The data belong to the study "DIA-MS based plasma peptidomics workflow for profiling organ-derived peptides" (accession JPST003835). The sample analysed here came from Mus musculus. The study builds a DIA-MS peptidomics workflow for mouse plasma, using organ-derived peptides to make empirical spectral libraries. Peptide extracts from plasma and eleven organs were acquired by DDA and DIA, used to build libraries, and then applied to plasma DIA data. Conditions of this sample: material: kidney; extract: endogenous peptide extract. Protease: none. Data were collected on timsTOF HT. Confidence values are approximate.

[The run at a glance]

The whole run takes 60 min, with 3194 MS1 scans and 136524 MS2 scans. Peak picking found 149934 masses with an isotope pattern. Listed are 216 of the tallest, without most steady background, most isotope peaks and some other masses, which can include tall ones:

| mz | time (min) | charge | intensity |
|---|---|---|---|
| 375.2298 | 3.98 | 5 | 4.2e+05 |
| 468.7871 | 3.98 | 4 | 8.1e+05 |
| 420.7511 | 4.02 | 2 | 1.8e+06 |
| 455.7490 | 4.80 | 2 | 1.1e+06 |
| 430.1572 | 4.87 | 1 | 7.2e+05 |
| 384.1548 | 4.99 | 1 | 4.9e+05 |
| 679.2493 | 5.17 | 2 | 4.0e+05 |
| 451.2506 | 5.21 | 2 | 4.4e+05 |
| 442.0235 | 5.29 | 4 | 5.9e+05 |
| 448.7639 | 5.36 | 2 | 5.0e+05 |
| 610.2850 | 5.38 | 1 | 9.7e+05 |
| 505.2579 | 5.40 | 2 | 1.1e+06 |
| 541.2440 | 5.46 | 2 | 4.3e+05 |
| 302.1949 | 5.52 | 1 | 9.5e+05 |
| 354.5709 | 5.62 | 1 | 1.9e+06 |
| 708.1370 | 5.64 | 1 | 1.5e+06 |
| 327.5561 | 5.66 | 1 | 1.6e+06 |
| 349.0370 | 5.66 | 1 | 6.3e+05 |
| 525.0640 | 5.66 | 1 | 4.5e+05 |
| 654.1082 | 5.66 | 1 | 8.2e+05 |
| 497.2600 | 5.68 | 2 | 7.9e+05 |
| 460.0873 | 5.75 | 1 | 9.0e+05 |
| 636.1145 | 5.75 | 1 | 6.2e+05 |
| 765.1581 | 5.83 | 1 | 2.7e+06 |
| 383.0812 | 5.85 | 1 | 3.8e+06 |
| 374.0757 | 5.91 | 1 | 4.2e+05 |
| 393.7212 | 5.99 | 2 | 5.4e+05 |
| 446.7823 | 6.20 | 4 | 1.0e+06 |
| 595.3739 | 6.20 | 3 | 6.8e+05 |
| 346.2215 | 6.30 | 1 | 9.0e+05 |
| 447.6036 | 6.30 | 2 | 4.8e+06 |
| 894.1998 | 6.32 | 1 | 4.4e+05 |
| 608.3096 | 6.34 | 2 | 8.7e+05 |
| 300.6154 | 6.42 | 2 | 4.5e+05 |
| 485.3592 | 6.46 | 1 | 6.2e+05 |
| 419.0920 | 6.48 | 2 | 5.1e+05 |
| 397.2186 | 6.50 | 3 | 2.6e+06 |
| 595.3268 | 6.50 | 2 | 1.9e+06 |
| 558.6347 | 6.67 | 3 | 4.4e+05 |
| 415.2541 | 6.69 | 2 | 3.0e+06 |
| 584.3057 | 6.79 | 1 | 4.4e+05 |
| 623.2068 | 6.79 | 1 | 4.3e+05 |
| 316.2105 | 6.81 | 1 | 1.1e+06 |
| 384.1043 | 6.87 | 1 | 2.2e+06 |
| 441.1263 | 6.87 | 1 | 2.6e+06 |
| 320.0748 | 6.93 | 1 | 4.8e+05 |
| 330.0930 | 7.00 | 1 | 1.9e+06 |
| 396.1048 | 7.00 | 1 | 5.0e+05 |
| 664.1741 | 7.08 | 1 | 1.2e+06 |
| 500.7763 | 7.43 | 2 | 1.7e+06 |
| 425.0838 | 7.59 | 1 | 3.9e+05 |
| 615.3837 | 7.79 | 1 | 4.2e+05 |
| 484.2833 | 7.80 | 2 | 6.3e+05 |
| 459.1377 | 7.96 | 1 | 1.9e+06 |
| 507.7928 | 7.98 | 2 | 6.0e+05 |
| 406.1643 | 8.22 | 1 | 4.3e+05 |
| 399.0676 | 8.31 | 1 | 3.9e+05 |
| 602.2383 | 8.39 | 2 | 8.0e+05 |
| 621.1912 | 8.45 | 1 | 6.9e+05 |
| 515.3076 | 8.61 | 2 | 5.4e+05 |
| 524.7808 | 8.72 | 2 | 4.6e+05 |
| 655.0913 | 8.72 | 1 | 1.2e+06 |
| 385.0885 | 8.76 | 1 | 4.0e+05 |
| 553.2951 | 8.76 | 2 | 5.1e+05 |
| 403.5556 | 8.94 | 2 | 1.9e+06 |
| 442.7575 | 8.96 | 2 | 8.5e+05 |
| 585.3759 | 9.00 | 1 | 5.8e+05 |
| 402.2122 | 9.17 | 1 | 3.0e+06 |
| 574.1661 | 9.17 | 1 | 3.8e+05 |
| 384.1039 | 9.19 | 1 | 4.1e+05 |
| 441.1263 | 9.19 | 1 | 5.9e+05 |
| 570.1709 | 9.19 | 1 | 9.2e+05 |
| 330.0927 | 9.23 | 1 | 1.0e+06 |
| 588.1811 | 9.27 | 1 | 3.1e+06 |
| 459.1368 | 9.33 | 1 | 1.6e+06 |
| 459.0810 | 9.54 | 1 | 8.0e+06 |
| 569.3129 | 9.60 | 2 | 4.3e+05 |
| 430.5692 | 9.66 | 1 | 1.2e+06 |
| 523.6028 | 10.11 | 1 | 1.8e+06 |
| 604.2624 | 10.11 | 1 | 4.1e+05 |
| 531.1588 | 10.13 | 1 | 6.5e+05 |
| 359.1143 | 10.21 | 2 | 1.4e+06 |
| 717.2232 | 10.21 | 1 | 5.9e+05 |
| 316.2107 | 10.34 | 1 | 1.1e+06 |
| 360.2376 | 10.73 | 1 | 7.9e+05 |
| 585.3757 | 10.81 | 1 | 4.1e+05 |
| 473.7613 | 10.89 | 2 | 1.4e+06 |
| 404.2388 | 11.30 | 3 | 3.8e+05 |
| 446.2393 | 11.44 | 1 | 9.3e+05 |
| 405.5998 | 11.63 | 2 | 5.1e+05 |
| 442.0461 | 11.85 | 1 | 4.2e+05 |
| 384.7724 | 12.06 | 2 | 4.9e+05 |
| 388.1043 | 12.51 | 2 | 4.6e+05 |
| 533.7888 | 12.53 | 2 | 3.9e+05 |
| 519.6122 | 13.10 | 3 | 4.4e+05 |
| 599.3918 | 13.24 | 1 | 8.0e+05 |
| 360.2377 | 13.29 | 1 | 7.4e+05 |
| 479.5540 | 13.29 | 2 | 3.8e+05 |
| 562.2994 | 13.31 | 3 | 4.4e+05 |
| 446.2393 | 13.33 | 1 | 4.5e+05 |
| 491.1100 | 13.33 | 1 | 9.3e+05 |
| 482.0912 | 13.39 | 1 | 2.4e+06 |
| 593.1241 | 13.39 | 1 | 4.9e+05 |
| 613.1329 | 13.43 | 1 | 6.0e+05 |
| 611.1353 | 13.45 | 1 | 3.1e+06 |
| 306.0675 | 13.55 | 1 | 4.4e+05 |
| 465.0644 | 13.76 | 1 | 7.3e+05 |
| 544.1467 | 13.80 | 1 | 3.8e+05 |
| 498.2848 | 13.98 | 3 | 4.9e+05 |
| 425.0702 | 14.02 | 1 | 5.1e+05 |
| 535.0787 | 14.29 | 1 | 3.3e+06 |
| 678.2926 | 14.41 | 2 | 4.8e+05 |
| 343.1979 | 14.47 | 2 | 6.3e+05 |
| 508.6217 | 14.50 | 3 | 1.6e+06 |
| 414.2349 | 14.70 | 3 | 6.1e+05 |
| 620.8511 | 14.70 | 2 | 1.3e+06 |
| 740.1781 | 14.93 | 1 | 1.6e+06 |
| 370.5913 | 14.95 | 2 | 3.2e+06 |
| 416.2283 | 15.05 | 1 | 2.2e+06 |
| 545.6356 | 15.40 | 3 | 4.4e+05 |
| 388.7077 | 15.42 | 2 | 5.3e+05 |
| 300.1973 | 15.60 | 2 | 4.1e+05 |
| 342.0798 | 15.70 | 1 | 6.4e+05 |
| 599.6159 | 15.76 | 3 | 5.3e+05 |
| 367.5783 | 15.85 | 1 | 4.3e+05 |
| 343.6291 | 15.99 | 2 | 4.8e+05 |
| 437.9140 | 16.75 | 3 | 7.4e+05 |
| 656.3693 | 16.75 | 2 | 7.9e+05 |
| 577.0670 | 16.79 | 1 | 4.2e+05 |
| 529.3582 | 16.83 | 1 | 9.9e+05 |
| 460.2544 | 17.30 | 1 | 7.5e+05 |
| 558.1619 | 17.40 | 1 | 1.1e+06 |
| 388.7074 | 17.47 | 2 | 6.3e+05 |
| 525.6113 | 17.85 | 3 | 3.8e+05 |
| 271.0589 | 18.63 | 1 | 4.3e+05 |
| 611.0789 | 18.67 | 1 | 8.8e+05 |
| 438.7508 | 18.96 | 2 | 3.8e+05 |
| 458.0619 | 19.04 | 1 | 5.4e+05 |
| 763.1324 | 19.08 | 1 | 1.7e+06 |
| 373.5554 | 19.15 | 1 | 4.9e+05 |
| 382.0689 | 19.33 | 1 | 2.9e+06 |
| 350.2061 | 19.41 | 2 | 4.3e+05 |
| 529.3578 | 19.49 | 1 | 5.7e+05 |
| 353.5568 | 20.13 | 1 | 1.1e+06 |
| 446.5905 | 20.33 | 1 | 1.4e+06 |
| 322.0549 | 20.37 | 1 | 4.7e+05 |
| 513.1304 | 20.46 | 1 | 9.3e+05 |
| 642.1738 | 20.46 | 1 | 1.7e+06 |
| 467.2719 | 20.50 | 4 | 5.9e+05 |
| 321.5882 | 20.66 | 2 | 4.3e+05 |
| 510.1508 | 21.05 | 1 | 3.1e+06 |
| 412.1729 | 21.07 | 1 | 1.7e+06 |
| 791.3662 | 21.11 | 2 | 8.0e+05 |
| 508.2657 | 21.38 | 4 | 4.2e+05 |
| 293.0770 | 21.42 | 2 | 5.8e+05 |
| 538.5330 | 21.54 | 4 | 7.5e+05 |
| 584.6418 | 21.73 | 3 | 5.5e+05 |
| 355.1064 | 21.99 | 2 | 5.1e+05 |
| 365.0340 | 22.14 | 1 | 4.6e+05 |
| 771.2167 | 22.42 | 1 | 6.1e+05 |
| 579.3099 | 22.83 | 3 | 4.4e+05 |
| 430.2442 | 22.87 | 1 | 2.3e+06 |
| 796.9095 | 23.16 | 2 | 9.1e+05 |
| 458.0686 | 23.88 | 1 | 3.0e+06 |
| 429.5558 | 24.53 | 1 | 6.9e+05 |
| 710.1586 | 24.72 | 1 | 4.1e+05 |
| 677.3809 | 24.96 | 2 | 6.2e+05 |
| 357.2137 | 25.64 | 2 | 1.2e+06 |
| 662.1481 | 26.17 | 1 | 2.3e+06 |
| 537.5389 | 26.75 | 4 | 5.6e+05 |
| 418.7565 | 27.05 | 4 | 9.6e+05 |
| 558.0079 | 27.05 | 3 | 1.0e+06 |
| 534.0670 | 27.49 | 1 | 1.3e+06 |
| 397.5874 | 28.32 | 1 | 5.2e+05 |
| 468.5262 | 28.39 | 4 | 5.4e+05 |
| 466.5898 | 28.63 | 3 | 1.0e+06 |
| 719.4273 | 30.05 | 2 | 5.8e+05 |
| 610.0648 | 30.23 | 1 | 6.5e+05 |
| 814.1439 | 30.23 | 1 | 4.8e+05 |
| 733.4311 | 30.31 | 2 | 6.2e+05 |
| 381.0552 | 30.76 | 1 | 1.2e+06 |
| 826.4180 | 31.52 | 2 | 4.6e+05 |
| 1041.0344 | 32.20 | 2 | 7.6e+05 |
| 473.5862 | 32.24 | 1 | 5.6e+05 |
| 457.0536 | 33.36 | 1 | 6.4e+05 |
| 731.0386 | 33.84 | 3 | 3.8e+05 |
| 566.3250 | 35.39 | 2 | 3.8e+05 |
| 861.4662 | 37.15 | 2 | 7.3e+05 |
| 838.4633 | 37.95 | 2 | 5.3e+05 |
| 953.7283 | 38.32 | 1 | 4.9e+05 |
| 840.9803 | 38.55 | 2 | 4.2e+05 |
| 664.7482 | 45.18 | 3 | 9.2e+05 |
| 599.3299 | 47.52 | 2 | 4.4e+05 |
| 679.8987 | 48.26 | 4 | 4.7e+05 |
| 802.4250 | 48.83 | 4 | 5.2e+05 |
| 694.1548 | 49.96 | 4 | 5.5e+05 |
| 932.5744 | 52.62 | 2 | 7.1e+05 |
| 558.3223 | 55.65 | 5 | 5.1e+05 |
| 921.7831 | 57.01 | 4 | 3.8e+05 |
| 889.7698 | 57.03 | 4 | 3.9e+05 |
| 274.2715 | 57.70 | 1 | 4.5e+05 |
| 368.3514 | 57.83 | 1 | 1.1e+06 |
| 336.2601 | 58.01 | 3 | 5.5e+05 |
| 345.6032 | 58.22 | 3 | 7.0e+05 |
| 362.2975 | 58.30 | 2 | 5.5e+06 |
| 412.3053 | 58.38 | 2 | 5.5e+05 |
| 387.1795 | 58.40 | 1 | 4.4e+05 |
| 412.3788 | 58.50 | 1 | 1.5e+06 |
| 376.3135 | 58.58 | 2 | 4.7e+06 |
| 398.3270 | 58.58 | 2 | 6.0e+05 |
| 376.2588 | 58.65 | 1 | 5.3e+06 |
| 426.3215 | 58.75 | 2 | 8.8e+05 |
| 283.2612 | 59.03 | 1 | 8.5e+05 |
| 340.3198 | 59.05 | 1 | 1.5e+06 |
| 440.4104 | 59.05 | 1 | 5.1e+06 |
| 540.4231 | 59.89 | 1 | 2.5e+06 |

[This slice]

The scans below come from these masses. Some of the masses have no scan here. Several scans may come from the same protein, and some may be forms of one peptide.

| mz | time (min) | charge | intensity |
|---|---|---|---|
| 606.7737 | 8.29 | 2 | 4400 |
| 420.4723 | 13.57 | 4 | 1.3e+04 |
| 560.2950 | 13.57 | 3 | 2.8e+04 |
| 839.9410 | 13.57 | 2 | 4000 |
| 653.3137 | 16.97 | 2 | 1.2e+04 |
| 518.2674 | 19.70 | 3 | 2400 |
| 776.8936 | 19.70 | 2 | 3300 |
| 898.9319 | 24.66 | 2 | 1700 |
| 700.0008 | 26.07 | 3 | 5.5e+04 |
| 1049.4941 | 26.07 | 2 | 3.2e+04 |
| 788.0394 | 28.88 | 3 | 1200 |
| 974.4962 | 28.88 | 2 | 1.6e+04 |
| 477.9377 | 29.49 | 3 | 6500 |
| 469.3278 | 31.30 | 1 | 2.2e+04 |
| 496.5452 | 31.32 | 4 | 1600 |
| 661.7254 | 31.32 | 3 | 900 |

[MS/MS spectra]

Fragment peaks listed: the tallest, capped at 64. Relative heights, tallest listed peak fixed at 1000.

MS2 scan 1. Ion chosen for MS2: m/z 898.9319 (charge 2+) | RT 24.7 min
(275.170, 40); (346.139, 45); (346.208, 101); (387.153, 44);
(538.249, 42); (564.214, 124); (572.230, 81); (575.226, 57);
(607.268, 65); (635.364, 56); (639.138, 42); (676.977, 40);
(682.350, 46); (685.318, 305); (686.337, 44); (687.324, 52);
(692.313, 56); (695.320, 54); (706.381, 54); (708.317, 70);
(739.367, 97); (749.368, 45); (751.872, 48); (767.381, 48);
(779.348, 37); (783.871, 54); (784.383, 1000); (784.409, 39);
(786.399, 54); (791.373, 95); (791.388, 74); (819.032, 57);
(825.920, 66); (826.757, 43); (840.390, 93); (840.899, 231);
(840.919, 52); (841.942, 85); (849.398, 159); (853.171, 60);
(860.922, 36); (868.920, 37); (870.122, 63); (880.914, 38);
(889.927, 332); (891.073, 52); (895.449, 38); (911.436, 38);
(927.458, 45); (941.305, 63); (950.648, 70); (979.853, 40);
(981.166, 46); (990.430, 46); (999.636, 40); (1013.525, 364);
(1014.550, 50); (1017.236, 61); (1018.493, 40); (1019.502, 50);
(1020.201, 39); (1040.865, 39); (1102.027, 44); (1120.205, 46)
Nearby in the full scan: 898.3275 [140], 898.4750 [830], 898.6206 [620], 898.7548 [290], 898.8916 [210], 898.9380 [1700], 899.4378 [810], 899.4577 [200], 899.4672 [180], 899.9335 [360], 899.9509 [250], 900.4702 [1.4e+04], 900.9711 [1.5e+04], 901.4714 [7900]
Top hit: DTFKDTANLVKEDSDV
Reliability: secure, 99%
Other candidates: none close
From: Low-density lipoprotein receptor-related protein 2 (Lrp2, A2ARV4)
Ions assigned:
b3-H2O: 346.139
y5: 564.214
b5: 607.268
y6: 692.313
b6: 708.317
b13++: 739.367
b7: 779.348
y7: 791.373
b15++: 840.390
precursor-H2O++: 889.927
y9: 1018.493
y9 isotope: 1019.502
Probably mixed in: DPSSGQLVPGGVVEEAKQ (2+), giving y2 275.170, y3 346.208, b4 387.153, b6 572.230, b8 784.383, y10 1013.525

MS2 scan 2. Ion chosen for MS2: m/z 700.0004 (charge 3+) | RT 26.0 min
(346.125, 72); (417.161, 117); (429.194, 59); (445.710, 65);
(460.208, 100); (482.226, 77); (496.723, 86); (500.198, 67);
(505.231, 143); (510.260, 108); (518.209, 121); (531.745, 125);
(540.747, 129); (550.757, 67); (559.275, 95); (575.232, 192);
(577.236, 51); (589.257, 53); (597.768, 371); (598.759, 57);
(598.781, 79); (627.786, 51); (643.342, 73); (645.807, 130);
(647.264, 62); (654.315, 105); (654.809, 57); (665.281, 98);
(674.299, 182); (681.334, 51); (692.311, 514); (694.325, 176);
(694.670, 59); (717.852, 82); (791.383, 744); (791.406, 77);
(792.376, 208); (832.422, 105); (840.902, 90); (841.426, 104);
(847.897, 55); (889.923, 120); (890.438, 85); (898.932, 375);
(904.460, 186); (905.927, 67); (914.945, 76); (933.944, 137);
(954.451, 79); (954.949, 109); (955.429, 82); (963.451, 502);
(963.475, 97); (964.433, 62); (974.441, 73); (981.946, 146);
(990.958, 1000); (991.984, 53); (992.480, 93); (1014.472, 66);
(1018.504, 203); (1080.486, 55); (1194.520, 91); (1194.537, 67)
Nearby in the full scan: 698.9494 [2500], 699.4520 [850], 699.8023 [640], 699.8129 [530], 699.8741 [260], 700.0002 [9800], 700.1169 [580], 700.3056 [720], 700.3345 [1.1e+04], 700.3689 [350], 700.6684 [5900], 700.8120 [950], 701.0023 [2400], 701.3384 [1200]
Relative to scan 1, this peptide measures about 301.13 Da heavier. Shared peaks include scan 1's y6, y7 and y9. Shifted by that mass, divided by the ion's charge: scan 1's b7 to 1080.486 (b10 here), b13++ to 889.923 (b16++ here), b15++ to 990.958 (b18++ here).
Top hit: ATEDTFKDTANLVKEDSDV
Reliability: secure, 99%
Other candidates: none close
From: Low-density lipoprotein receptor-related protein 2 (Lrp2, A2ARV4)
Ions assigned:
internal-TED: 346.125
b4: 417.161
b9-NH3++: 496.723
b5-H2O: 500.198
b9++: 505.231
b5: 518.209
b10-H2O++: 531.745
b10++: 540.747
b11-NH3++: 589.257
b11++: 597.768
b12-NH3++: 645.807
b6-H2O: 647.264
b12++: 654.315
b6: 665.281
y6-H2O: 674.299
y6: 692.311
precursor-NH3+++: 694.325
y7: 791.383
b15++: 832.422
y15++: 841.426
b16++: 889.923
y16++: 898.932
y8: 904.460
y17-H2O++: 954.451
y17-NH3++: 954.949
y17++: 963.451
b18-H2O++: 981.946
b18++: 990.958
y9: 1018.504
b10: 1080.486
b11: 1194.520

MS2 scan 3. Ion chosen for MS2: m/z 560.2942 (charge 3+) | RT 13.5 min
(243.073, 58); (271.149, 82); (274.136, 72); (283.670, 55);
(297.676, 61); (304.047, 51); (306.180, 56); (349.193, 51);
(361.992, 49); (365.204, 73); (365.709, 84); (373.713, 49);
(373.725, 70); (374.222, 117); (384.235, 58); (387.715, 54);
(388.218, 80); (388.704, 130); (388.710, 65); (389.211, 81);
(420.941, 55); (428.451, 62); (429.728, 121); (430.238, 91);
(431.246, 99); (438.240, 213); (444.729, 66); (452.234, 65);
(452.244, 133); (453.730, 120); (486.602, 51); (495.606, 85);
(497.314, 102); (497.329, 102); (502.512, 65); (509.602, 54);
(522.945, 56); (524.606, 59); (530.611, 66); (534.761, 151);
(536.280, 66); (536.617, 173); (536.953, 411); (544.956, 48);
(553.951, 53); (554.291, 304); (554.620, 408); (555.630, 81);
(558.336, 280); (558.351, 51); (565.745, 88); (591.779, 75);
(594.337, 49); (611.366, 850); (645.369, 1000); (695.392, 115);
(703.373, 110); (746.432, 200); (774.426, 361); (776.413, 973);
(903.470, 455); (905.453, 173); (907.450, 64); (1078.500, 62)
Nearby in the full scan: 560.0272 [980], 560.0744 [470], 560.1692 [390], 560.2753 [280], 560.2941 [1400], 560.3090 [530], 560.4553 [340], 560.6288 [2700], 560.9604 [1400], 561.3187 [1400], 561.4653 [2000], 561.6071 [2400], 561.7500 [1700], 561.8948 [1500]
Top hit: GGRLINYEMSKRPSA
Reliability: secure, 99%
Other candidates: none close
From: Mitochondrial pyruvate carrier 1 (Mpc1, P63030)
Ions assigned:
b3: 271.149
y3: 274.136
b6-NH3++: 297.676
b6++: 306.180
b4: 384.235
b7++: 387.715
y7++: 388.710
y4: 430.238
b8++: 452.234
b5: 497.314
y9++: 534.761
precursor-H2O+++: 554.291
precursor-NH3+++: 554.620
y5: 558.336
y10++: 591.779
b6-NH3: 594.337
b6: 611.366
y6: 645.369
b12++: 703.373
a7: 746.432
b7: 774.426
y7: 776.413
b8: 903.470
y8: 905.453

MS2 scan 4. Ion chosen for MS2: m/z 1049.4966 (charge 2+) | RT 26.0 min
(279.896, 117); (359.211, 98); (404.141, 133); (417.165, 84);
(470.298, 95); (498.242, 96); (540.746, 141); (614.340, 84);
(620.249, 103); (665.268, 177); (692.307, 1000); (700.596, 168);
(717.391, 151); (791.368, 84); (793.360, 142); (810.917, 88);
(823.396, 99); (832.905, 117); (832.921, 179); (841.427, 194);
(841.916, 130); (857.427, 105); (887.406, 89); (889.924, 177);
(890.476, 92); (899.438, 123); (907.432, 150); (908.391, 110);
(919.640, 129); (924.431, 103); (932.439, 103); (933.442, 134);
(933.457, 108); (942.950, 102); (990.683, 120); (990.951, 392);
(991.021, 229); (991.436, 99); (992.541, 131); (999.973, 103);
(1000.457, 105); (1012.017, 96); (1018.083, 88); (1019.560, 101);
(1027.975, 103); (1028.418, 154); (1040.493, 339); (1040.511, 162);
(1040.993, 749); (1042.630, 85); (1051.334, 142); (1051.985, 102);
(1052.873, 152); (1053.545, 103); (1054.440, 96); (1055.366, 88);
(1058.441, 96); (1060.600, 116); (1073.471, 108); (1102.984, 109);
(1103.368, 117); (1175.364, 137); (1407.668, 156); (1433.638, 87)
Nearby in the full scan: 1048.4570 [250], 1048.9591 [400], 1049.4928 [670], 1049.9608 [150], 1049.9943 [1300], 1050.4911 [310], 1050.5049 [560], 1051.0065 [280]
The same neutral mass as scan 2, in a different charge state and at about the same time. Shared peaks include that scan's b4, b6, b10++, b16++, b18++, y6, y7 and y15++.
Top hit: ATEDTFKDTANLVKEDSDV
Reliability: secure, 99%
Other candidates: none close
From: Low-density lipoprotein receptor-related protein 2 (Lrp2, A2ARV4)
Ions assigned:
b4: 417.165
internal-LVKE: 470.298
b10++: 540.746
b6: 665.268
y6: 692.307
y7: 791.368
b7: 793.360
b15-H2O++: 823.396
y15-NH3++: 832.905
y15++: 841.427
b16++: 889.924
b8: 908.391
b17-H2O++: 924.431
b17++: 933.442
b18++: 990.951
b9-H2O: 991.436
precursor-H2O++: 1040.493
precursor-NH3++: 1040.993

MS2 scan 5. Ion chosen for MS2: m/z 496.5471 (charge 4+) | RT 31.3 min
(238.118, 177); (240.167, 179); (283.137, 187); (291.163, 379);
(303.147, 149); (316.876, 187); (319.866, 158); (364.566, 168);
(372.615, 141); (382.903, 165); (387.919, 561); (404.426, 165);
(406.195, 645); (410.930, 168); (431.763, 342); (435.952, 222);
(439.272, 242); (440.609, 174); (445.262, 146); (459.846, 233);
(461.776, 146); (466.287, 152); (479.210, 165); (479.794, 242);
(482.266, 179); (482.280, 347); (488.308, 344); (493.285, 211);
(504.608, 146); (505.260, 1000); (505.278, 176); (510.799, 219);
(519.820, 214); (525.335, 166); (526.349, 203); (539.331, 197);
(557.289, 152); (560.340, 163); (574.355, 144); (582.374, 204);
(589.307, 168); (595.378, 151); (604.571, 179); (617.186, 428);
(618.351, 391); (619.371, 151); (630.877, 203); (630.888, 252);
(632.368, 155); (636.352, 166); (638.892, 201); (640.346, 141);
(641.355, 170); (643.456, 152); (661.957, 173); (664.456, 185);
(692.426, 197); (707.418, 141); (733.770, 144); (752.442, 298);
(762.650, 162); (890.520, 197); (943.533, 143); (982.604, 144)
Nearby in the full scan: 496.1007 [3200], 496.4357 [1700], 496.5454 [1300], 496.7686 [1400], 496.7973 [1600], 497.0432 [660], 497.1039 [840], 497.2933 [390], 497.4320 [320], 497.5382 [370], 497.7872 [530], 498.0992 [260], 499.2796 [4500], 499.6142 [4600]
Top hit: QTLRPGVKLTLSALVDGKS
Reliability: probable, 90%
Other candidates: none close
From: Non-selective voltage-gated ion channel VDAC2 (Vdac2, Q60930)
Ions assigned:
y3: 291.163
y4: 406.195
b8-H2O++: 431.763
y17++++: 439.272
y9++: 445.262
b4-NH3: 482.266
b9-H2O++: 488.308
y5: 505.260
b10-NH3++: 539.331
b11-H2O++: 595.378
y6: 618.351
b6-NH3: 636.352
b12-H2O++: 638.892
b7: 752.442

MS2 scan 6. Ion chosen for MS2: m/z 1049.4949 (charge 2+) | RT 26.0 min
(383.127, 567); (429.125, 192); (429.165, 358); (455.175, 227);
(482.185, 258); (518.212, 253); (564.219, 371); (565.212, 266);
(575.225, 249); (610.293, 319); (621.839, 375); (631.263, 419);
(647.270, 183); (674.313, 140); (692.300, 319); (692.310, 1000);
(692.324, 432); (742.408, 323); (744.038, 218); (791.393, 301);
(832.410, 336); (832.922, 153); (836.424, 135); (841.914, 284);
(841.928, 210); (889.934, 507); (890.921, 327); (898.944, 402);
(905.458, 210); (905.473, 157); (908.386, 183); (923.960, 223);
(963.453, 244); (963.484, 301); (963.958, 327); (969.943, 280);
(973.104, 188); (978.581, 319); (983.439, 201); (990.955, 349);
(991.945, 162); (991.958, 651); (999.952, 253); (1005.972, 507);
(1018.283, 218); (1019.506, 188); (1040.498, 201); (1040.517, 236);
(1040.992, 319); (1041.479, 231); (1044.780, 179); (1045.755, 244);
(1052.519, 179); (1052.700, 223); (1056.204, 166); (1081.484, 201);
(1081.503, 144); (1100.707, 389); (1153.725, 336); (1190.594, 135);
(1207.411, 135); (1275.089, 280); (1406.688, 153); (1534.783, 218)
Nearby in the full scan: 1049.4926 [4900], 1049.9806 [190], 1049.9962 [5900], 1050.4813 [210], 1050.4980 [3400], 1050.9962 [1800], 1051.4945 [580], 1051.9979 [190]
The same precursor as scan 4 and at about the same time. Recurring here: scan 4's b8, b16++, b18++ and y6.
Top hit: ATEDTFKDTANLVKEDSDV
Reliability: secure, 99%
Other candidates: none close
From: Low-density lipoprotein receptor-related protein 2 (Lrp2, A2ARV4)
Ions assigned:
b5: 518.212
y5: 564.219
b6-H2O: 647.270
y6-H2O: 674.313
y6: 692.310
y7: 791.393
b15++: 832.410
y15-NH3++: 832.922
b16++: 889.934
y16++: 898.944
b8: 908.386
y17++: 963.453
y17++ isotope: 963.958
b18++: 990.955
precursor-H2O++: 1040.498
precursor-NH3++: 1040.992
y11: 1190.594
b13: 1406.688
b14: 1534.783

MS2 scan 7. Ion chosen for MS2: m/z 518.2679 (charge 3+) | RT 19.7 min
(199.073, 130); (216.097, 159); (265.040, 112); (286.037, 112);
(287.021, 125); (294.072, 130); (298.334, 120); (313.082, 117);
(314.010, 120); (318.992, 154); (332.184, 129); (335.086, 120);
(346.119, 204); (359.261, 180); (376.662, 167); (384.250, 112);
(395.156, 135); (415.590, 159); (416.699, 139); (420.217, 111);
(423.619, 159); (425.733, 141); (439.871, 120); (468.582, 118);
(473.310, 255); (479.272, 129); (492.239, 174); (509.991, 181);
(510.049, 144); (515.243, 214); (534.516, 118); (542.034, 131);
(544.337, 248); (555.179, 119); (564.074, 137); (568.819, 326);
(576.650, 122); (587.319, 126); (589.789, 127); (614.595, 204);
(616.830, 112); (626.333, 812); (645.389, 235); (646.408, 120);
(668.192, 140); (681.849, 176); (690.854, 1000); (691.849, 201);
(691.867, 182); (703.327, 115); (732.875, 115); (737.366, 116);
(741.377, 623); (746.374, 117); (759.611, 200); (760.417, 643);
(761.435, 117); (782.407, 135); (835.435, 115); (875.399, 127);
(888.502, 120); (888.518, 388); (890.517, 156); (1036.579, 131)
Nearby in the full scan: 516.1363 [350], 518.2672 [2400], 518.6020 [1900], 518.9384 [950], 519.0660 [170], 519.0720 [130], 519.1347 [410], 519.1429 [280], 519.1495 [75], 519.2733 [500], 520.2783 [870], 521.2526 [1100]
Relative to scan 6, this peptide measures about 545.19 Da lighter. Shifted by that mass, divided by the ion's charge: that scan's y11 to 645.389 (y6 here), y16++ to 626.333 (y11++ here), y17++ to 690.854 (y12++ here).
Top hit: ATEDTFKDTANLVK
Reliability: secure, 99%
Other candidates: none close
From: Low-density lipoprotein receptor-related protein 2 (Lrp2, A2ARV4)
Ions assigned:
y3: 359.261
y4: 473.310
y5: 544.337
y10++: 568.819
y11++: 626.333
y6: 645.389
y12-H2O++: 681.849
y12++: 690.854
y13-NH3++: 732.875
y13++: 741.377
y7: 760.417
y8: 888.518

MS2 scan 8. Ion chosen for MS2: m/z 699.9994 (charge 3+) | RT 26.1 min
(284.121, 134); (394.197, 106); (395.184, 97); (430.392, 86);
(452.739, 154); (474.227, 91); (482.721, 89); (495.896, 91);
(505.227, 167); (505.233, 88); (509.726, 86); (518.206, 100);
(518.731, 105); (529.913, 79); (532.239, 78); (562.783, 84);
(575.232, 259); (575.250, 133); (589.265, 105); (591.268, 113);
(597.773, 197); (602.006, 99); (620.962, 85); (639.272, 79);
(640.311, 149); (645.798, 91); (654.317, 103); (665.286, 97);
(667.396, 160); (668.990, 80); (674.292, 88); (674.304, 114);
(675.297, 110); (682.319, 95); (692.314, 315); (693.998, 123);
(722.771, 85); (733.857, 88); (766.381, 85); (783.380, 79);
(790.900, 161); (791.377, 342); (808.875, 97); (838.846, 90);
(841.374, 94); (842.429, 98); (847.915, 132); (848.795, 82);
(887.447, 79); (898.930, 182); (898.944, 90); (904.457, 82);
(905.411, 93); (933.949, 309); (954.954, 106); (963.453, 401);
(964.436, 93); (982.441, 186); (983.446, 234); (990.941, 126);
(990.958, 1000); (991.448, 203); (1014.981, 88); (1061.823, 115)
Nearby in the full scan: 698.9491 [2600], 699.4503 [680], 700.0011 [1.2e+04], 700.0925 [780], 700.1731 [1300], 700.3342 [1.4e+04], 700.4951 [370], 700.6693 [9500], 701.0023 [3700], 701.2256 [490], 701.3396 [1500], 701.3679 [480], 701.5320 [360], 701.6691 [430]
The same neutral mass as scan 6, in a different charge state and at about the same time. Shared peaks include that scan's b5, b18++, y6, y7, y16++ and y17++.
Top hit: ATEDTFKDTANLVKEDSDV
Reliability: secure, 99%
Other candidates: none close
From: Low-density lipoprotein receptor-related protein 2 (Lrp2, A2ARV4)
Ions assigned:
b3-H2O: 284.121
y8++: 452.739
b9++: 505.227
b5: 518.206
b10-NH3++: 532.239
b11-NH3++: 589.265
b11++: 597.773
b12-NH3++: 645.798
b12++: 654.317
b6: 665.286
y6-H2O: 674.304
y6: 692.314
precursor-H2O+++: 693.998
y14++: 790.900
y7: 791.377
y8-NH3: 887.447
y16++: 898.930
y8: 904.457
y17-NH3++: 954.954
y17++: 963.453
b18-NH3++: 982.441
b18++: 990.958
b9-H2O: 991.448

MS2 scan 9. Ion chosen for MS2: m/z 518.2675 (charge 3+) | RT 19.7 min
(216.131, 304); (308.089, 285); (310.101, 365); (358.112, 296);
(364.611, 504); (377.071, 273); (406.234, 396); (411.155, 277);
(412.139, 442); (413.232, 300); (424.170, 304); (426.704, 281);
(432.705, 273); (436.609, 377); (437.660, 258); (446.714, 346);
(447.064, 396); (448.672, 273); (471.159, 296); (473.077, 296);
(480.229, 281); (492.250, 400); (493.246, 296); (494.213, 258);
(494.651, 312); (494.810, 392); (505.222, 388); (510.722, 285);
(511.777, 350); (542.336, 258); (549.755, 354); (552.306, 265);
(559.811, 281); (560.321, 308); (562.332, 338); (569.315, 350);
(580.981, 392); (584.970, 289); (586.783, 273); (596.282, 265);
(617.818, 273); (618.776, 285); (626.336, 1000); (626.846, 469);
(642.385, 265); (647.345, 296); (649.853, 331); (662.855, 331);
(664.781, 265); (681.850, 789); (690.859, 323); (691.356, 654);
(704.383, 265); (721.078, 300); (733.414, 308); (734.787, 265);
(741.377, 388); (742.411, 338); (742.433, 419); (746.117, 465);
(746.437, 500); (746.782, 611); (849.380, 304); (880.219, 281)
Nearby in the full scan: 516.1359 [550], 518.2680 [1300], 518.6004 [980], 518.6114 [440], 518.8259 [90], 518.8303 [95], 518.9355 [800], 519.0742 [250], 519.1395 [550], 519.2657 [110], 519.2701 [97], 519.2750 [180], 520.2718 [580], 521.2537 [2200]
The same precursor as scan 7 and at about the same time. The peaks in common include scan 7's y11++, y12++ and y13++.
Top hit: ATEDTFKDTANLVK
Reliability: favoured, 80%
Other candidates: something else - outside chance, 20%
From: Low-density lipoprotein receptor-related protein 2 (Lrp2, A2ARV4), if the peptide is right
Ions assigned:
b9++: 505.222
y10-H2O++: 559.811
y11-NH3++: 617.818
y11++: 626.336
y12-H2O++: 681.850
y12++: 690.859
y13++: 741.377
y7-H2O: 742.411

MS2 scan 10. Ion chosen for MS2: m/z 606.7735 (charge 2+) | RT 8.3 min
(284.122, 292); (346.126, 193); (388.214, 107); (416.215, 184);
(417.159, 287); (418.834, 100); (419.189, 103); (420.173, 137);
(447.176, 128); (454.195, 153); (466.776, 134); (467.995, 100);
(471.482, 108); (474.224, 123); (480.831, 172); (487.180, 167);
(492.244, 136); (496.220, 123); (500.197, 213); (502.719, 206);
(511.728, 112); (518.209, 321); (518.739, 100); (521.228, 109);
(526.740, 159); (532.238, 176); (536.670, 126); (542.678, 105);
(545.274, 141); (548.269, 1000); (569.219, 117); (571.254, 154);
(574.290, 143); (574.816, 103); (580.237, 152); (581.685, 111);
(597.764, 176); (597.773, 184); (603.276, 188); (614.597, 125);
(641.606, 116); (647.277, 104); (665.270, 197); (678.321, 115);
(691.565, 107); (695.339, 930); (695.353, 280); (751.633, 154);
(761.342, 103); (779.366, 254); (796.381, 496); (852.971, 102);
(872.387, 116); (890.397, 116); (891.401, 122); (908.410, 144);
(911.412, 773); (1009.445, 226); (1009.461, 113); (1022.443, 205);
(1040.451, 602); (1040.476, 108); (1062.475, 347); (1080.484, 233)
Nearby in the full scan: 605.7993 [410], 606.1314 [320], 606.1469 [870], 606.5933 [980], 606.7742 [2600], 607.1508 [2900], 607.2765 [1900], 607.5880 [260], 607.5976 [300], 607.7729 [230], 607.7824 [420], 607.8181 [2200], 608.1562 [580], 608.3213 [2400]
Relative to scan 7, this peptide measures about 340.25 Da lighter. Moved by the same mass, divided by the ion's charge: that scan's y7 to 420.173 (y4 here), y8 to 548.269 (y5 here), y13++ to 571.254 (y10++ here).
Top hit: ATEDTFKDTAN
Reliability: secure, 99%
Other candidates: none close
From: Low-density lipoprotein receptor-related protein 2 (Lrp2, A2ARV4)
Ions assigned:
b3-H2O: 284.122
internal-TED: 346.126
internal-KDTA: 416.215
b4: 417.159
y4: 420.173
internal-DTFK: 492.244
b9-H2O++: 496.220
b5-H2O: 500.197
y9-H2O++: 511.728
b5: 518.209
b10-NH3++: 532.238
y5: 548.269
y10++: 571.254
precursor-H2O++: 597.764
b6-H2O: 647.277
b6: 665.270
y6: 695.339
y7-NH3: 779.366
y7: 796.381
b8-H2O: 890.397
b8-H2O isotope: 891.401
b8: 908.410
y8: 911.412
b9: 1009.445
y9-H2O: 1022.443
y9: 1040.451
b10-H2O: 1062.475
b10: 1080.484

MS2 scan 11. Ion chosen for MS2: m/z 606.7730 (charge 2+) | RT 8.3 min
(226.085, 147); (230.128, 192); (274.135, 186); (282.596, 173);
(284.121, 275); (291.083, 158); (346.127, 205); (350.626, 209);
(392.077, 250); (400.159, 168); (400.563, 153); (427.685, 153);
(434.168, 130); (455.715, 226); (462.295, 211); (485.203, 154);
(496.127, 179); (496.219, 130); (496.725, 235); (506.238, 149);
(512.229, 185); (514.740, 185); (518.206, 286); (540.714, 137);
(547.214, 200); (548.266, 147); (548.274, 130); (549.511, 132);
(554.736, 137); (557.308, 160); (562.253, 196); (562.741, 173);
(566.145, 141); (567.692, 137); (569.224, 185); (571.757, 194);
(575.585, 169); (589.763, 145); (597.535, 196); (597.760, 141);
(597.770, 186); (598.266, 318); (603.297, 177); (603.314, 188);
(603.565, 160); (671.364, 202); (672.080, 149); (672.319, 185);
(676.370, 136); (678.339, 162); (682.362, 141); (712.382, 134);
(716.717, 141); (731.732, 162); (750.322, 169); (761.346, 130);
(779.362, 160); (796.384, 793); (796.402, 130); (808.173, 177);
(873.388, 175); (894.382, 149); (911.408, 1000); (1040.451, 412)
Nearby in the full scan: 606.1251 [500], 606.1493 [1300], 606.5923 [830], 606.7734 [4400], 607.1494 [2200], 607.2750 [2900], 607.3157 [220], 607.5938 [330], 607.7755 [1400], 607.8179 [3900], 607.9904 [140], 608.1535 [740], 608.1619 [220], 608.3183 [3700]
Same precursor as scan 10 and at about the same time. The peaks in common include that scan's b5, y5, y7, y8 and y9.
Top hit: ATEDTFKDTAN
Reliability: secure, 99%
Other candidates: none close
From: Low-density lipoprotein receptor-related protein 2 (Lrp2, A2ARV4)
Ions assigned:
b3-H2O: 284.121
internal-TED: 346.127
b9-H2O++: 496.219
b5: 518.206
y5: 548.266
y10-H2O++: 562.253
y10-NH3++: 562.741
precursor-H2O++: 597.770
y7-NH3: 779.362
y7: 796.384
y8-NH3: 894.382
y8: 911.408
y9: 1040.451

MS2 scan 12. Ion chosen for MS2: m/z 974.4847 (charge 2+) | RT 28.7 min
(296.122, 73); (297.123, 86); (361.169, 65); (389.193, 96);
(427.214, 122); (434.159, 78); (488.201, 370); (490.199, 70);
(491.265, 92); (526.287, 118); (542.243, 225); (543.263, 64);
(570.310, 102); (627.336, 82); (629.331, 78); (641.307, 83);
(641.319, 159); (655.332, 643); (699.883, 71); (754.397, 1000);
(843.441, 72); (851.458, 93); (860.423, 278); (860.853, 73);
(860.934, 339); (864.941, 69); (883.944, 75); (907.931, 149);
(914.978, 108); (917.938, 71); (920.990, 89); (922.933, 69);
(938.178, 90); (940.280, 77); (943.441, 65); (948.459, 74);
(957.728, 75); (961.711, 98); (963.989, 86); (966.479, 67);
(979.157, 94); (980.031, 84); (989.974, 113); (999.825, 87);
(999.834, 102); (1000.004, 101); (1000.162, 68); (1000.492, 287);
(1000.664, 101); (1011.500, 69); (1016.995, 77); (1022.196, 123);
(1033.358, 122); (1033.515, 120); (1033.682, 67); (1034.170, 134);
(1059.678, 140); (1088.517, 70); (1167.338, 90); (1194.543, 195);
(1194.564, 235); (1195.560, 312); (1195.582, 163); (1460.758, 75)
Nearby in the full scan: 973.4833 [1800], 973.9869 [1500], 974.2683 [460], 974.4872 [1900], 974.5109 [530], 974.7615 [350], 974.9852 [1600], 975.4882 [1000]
Top hit: IDPSEIVPEPKPASPGADE
Reliability: probable, 90%
Other candidates: none close
From: Low-density lipoprotein receptor-related protein 2 (Lrp2, A2ARV4)
Ions assigned:
y9-H2O++: 427.214
y5: 488.201
internal-PSEIV: 526.287
b5: 542.243
a6: 627.336
b6: 655.332
b7: 754.397
b17++: 843.441
b8: 851.458
y17++: 860.423
y18++: 917.938
y12: 1194.564
y12 isotope: 1195.560
b14: 1460.758

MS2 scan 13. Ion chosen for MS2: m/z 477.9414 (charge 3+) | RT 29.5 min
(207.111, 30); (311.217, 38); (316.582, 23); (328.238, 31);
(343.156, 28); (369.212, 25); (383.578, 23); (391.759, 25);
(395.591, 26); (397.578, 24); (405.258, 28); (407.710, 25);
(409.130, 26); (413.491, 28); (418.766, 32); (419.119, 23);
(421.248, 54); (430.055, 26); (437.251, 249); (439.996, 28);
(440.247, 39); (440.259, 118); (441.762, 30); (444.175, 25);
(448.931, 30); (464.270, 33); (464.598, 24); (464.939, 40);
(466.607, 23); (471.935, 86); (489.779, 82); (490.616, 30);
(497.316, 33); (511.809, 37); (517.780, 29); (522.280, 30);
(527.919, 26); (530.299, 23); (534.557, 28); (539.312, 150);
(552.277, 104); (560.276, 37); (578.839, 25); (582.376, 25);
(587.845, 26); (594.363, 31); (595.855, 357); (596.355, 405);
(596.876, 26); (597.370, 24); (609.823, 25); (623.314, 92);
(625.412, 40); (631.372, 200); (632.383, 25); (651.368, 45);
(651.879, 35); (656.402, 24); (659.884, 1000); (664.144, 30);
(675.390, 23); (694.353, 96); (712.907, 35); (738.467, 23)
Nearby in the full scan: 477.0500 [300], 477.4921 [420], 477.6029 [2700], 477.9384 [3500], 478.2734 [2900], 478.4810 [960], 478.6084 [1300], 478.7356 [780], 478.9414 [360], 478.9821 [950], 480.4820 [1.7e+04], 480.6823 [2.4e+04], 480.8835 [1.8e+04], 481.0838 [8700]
Top hit: (+42.01)-AGALVRKAADYVR
Reliability: secure, 99%
Other candidates: none close
From: Mitochondrial pyruvate carrier 1 (Mpc1, P63030)
Ions assigned:
b8++: 405.258
y11+++: 421.248
y3: 437.251
y12+++: 440.259
precursor-H2O+++: 471.935
y8++: 489.779
y9++: 539.312
y4: 552.277
y10++: 595.855
y10++ isotope: 596.355
y5: 623.314
y11++: 631.372
y12-NH3++: 651.368
y12++: 659.884
y6: 694.353
b7: 738.467

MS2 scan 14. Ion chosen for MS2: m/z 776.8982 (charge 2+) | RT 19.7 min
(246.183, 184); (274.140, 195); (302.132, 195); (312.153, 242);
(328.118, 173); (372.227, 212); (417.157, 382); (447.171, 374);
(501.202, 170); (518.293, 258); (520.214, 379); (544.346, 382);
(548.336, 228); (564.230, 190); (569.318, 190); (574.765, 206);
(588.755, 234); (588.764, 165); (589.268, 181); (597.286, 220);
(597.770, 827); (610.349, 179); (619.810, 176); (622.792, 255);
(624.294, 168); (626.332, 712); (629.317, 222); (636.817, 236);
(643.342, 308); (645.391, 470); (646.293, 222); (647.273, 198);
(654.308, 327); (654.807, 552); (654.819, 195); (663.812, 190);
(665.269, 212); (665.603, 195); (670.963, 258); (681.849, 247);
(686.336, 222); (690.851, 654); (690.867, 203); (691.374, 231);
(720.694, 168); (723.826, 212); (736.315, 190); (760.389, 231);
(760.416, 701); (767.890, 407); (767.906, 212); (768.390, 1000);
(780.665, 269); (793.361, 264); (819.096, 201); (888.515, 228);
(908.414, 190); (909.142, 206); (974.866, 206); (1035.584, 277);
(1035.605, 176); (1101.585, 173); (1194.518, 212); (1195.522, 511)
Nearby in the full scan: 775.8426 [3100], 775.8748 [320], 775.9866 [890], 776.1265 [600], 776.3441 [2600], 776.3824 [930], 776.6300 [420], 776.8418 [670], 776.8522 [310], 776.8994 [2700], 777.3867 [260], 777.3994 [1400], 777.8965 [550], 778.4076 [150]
The same neutral mass as scan 7, in a different charge state and at about the same time. Shared peaks include that scan's y5, y6, y7, y8, y11++ and y12++.
Top hit: ATEDTFKDTANLVK
Reliability: secure, 99%
Other candidates: none close
From: Low-density lipoprotein receptor-related protein 2 (Lrp2, A2ARV4)
Ions assigned:
y2: 246.183
a3: 274.140
b3: 302.132
b4: 417.157
internal-TEDT: 447.171
y9++: 518.293
y5: 544.346
b11-H2O++: 588.764
b11-H2O++ isotope: 589.268
b11++: 597.770
y11++: 626.332
y6: 645.391
b6-H2O: 647.273
b12++: 654.308
b6: 665.269
y12-H2O++: 681.849
y12++: 690.851
y7: 760.416
precursor-H2O++: 767.890
precursor-NH3++: 768.390
b7: 793.361
y8: 888.515
b8: 908.414
y9: 1035.584
b11: 1194.518

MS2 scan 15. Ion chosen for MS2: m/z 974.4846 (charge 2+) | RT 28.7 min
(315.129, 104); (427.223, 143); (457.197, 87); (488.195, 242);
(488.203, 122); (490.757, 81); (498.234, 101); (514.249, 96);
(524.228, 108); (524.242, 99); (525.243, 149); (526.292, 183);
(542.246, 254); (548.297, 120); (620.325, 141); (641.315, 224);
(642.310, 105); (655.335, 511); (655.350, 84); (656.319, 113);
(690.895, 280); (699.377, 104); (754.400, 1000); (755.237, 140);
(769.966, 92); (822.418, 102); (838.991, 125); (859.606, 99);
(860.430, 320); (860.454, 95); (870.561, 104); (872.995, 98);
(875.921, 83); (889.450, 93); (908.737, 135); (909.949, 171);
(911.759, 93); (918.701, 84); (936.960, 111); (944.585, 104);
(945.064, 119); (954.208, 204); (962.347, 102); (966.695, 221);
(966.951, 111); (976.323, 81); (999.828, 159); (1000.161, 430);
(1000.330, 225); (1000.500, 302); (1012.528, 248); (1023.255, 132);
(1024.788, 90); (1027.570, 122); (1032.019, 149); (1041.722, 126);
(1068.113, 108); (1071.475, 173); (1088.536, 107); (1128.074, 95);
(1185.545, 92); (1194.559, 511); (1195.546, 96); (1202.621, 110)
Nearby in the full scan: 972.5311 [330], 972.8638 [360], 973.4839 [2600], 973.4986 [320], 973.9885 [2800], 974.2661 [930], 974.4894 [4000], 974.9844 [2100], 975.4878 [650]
The same precursor as scan 12 and at about the same time. The peaks in common include that scan's b5, b6, b7, y5, y12 and y17++.
Top hit: IDPSEIVPEPKPASPGADE
Reliability: probable, 90%
Other candidates: none close
From: Low-density lipoprotein receptor-related protein 2 (Lrp2, A2ARV4)
Ions assigned:
internal-PSEI: 427.223
y5: 488.195
a5: 514.249
b5-H2O: 524.242
internal-PSEIV: 526.292
b5: 542.246
b6: 655.335
b7: 754.400
y17++: 860.430
y12: 1194.559

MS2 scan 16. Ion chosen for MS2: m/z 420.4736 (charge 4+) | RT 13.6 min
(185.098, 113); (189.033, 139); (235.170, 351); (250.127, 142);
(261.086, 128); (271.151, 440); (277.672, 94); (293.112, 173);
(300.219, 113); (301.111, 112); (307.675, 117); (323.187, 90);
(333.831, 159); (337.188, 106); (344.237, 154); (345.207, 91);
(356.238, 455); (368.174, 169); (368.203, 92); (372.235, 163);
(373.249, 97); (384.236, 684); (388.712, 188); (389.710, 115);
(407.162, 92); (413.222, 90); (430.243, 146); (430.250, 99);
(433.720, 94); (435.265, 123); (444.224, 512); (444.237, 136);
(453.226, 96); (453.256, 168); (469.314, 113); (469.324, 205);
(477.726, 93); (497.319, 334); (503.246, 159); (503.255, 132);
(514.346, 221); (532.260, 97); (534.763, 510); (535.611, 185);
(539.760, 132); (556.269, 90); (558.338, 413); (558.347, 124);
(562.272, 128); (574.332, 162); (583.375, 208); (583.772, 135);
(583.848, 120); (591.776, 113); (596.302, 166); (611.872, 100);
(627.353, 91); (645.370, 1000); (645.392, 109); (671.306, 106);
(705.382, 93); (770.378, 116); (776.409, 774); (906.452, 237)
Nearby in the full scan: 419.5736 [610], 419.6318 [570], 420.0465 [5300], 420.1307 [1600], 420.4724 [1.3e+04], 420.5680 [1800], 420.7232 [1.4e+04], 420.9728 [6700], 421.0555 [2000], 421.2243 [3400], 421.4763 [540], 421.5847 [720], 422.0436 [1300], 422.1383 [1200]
The same neutral mass as scan 3, in a different charge state and at about the same time. Recurring here: that scan's b5, y4, y5, y6, y7, y7++, y9++ and y10++.
Top hit: GGRLINYEMSKRPSA
Reliability: secure, 99%
Other candidates: none close
From: Mitochondrial pyruvate carrier 1 (Mpc1, P63030)
Ions assigned:
b3: 271.151
internal-YE: 293.112
y6++: 323.187
a4: 356.238
internal-SKR: 372.235
b4: 384.236
y7++: 388.712
y4-NH3: 413.222
y4: 430.243
y8-H2O++: 444.224
y8++: 453.226
a5: 469.324
b5: 497.319
y9++: 534.763
y5: 558.338
y10++: 591.776
y6-H2O: 627.353
y6: 645.370
y7: 776.409

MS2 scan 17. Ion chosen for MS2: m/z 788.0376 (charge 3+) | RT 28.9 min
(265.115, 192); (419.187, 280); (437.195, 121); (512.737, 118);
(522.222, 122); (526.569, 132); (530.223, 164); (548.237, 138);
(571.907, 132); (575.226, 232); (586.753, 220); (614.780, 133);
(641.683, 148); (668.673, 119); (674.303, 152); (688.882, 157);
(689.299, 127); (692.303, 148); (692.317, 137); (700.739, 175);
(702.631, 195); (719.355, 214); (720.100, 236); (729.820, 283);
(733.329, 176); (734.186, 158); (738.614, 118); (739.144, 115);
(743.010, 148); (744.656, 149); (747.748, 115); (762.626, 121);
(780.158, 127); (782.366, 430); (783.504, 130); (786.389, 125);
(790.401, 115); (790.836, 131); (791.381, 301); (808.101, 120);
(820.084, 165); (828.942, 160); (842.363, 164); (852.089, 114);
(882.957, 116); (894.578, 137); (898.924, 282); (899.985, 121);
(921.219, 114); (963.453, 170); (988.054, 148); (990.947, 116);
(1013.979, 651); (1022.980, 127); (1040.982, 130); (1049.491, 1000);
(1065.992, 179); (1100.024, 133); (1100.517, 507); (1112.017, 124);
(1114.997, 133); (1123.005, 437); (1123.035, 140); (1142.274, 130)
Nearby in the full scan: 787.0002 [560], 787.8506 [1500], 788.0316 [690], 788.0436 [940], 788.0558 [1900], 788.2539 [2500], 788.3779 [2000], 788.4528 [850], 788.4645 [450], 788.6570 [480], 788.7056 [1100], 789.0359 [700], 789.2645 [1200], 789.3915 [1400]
Against scan 2, the neutral mass is about 264.11 Da heavier. Shared peaks include scan 2's y6, y7, y16++ and y17++. Moved by the same mass, divided by the ion's charge: scan 2's b11++ to 729.820 (b13++ here), b18++ to 1123.005 (b20++ here).
Top hit: YTATEDTFKDTANLVKEDSDV
Reliability: secure, 99%
Other candidates: none close
From: Low-density lipoprotein receptor-related protein 2 (Lrp2, A2ARV4)
Ions assigned:
b2: 265.115
b4-H2O: 419.187
b4: 437.195
b5-H2O: 548.237
b10++: 586.753
y6-H2O: 674.303
y6: 692.317
b13++: 729.820
precursor-NH3+++: 782.366
y7: 791.381
y16++: 898.924
y17++: 963.453
y18++: 1013.979
y19-NH3++: 1040.982
y19++: 1049.491
y20++: 1100.024
b20++: 1123.005

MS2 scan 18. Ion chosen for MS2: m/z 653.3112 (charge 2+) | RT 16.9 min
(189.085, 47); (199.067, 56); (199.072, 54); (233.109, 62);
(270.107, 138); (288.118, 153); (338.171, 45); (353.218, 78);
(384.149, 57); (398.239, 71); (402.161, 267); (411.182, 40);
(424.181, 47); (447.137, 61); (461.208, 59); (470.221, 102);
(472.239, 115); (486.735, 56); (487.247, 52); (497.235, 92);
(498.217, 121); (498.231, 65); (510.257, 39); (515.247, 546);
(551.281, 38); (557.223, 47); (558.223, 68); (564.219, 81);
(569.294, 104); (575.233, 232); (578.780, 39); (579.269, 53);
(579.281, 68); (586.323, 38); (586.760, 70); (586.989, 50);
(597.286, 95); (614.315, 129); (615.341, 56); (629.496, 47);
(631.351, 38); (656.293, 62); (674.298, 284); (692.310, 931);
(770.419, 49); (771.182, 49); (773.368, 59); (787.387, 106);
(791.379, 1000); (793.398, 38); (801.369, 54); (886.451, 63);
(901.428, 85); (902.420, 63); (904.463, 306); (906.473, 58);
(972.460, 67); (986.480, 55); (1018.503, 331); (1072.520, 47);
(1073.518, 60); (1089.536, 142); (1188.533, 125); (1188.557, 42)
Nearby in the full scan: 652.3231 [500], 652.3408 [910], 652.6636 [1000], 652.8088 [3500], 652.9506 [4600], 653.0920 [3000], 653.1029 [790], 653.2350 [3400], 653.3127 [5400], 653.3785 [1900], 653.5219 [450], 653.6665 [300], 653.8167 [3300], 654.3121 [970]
Relative to scan 1, this peptide measures about 491.24 Da lighter. Recurring here: that scan's y5, y6, y7 and y9.
Top hit: DTANLVKEDSDV
Reliability: secure, 99%
Other candidates: none close
From: Low-density lipoprotein receptor-related protein 2 (Lrp2, A2ARV4)
Ions assigned:
a2: 189.085
b2-H2O: 199.072
y2: 233.109
b3-H2O: 270.107
b3: 288.118
b4-H2O: 384.149
internal-ANLV: 398.239
b4: 402.161
internal-EDSD: 447.137
internal-VKED: 472.239
b5-H2O: 497.235
b5-NH3: 498.217
b5: 515.247
y5: 564.219
a6: 586.323
b6-NH3: 597.286
b6: 614.315
y6-H2O: 674.298
y6: 692.310
y7-H2O: 773.368
y7: 791.379
y8-H2O: 886.451
y8: 904.463
b9: 986.480
y9: 1018.503
y10-NH3: 1072.520
b10: 1073.518
y10: 1089.536
b11: 1188.533

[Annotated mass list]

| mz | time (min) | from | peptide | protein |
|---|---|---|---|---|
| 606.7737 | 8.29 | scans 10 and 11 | ATEDTFKDTAN | Lrp2 |
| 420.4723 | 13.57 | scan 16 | GGRLINYEMSKRPSA | Mpc1 |
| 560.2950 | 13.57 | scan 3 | GGRLINYEMSKRPSA | Mpc1 |
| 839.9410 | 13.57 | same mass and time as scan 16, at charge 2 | GGRLINYEMSKRPSA | Mpc1 |
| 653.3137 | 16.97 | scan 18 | DTANLVKEDSDV | Lrp2 |
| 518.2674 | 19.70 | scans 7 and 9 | ATEDTFKDTANLVK | Lrp2 |
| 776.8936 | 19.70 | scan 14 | ATEDTFKDTANLVK | Lrp2 |
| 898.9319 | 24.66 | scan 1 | DTFKDTANLVKEDSDV | Lrp2 |
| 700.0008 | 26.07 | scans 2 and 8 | ATEDTFKDTANLVKEDSDV | Lrp2 |
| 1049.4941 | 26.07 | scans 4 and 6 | ATEDTFKDTANLVKEDSDV | Lrp2 |
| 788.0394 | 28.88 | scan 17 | YTATEDTFKDTANLVKEDSDV | Lrp2 |
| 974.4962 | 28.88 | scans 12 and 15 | IDPSEIVPEPKPASPGADE | Lrp2 |
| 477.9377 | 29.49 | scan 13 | (+42.01)-AGALVRKAADYVR | Mpc1 |
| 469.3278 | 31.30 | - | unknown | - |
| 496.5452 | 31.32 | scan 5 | QTLRPGVKLTLSALVDGKS | Vdac2 |
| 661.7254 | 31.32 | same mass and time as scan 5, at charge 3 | QTLRPGVKLTLSALVDGKS | Vdac2 |

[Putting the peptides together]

- Scans 1, 2, 4, 6, 7, 8, 10, 11, 12, 14, 15, 17 and 18: 7 peptides of Low-density lipoprotein receptor-related protein 2 (Lrp2, A2ARV4). These scans cover residues 4564-4582 and 4640-4660 of its 4660 residues. Scan 9 may belong here too.
- Scans 3, 13 and 16: 2 peptides of Mitochondrial pyruvate carrier 1 (Mpc1, P63030). These scans cover residues 2-14 and 95-109 of its 109 residues.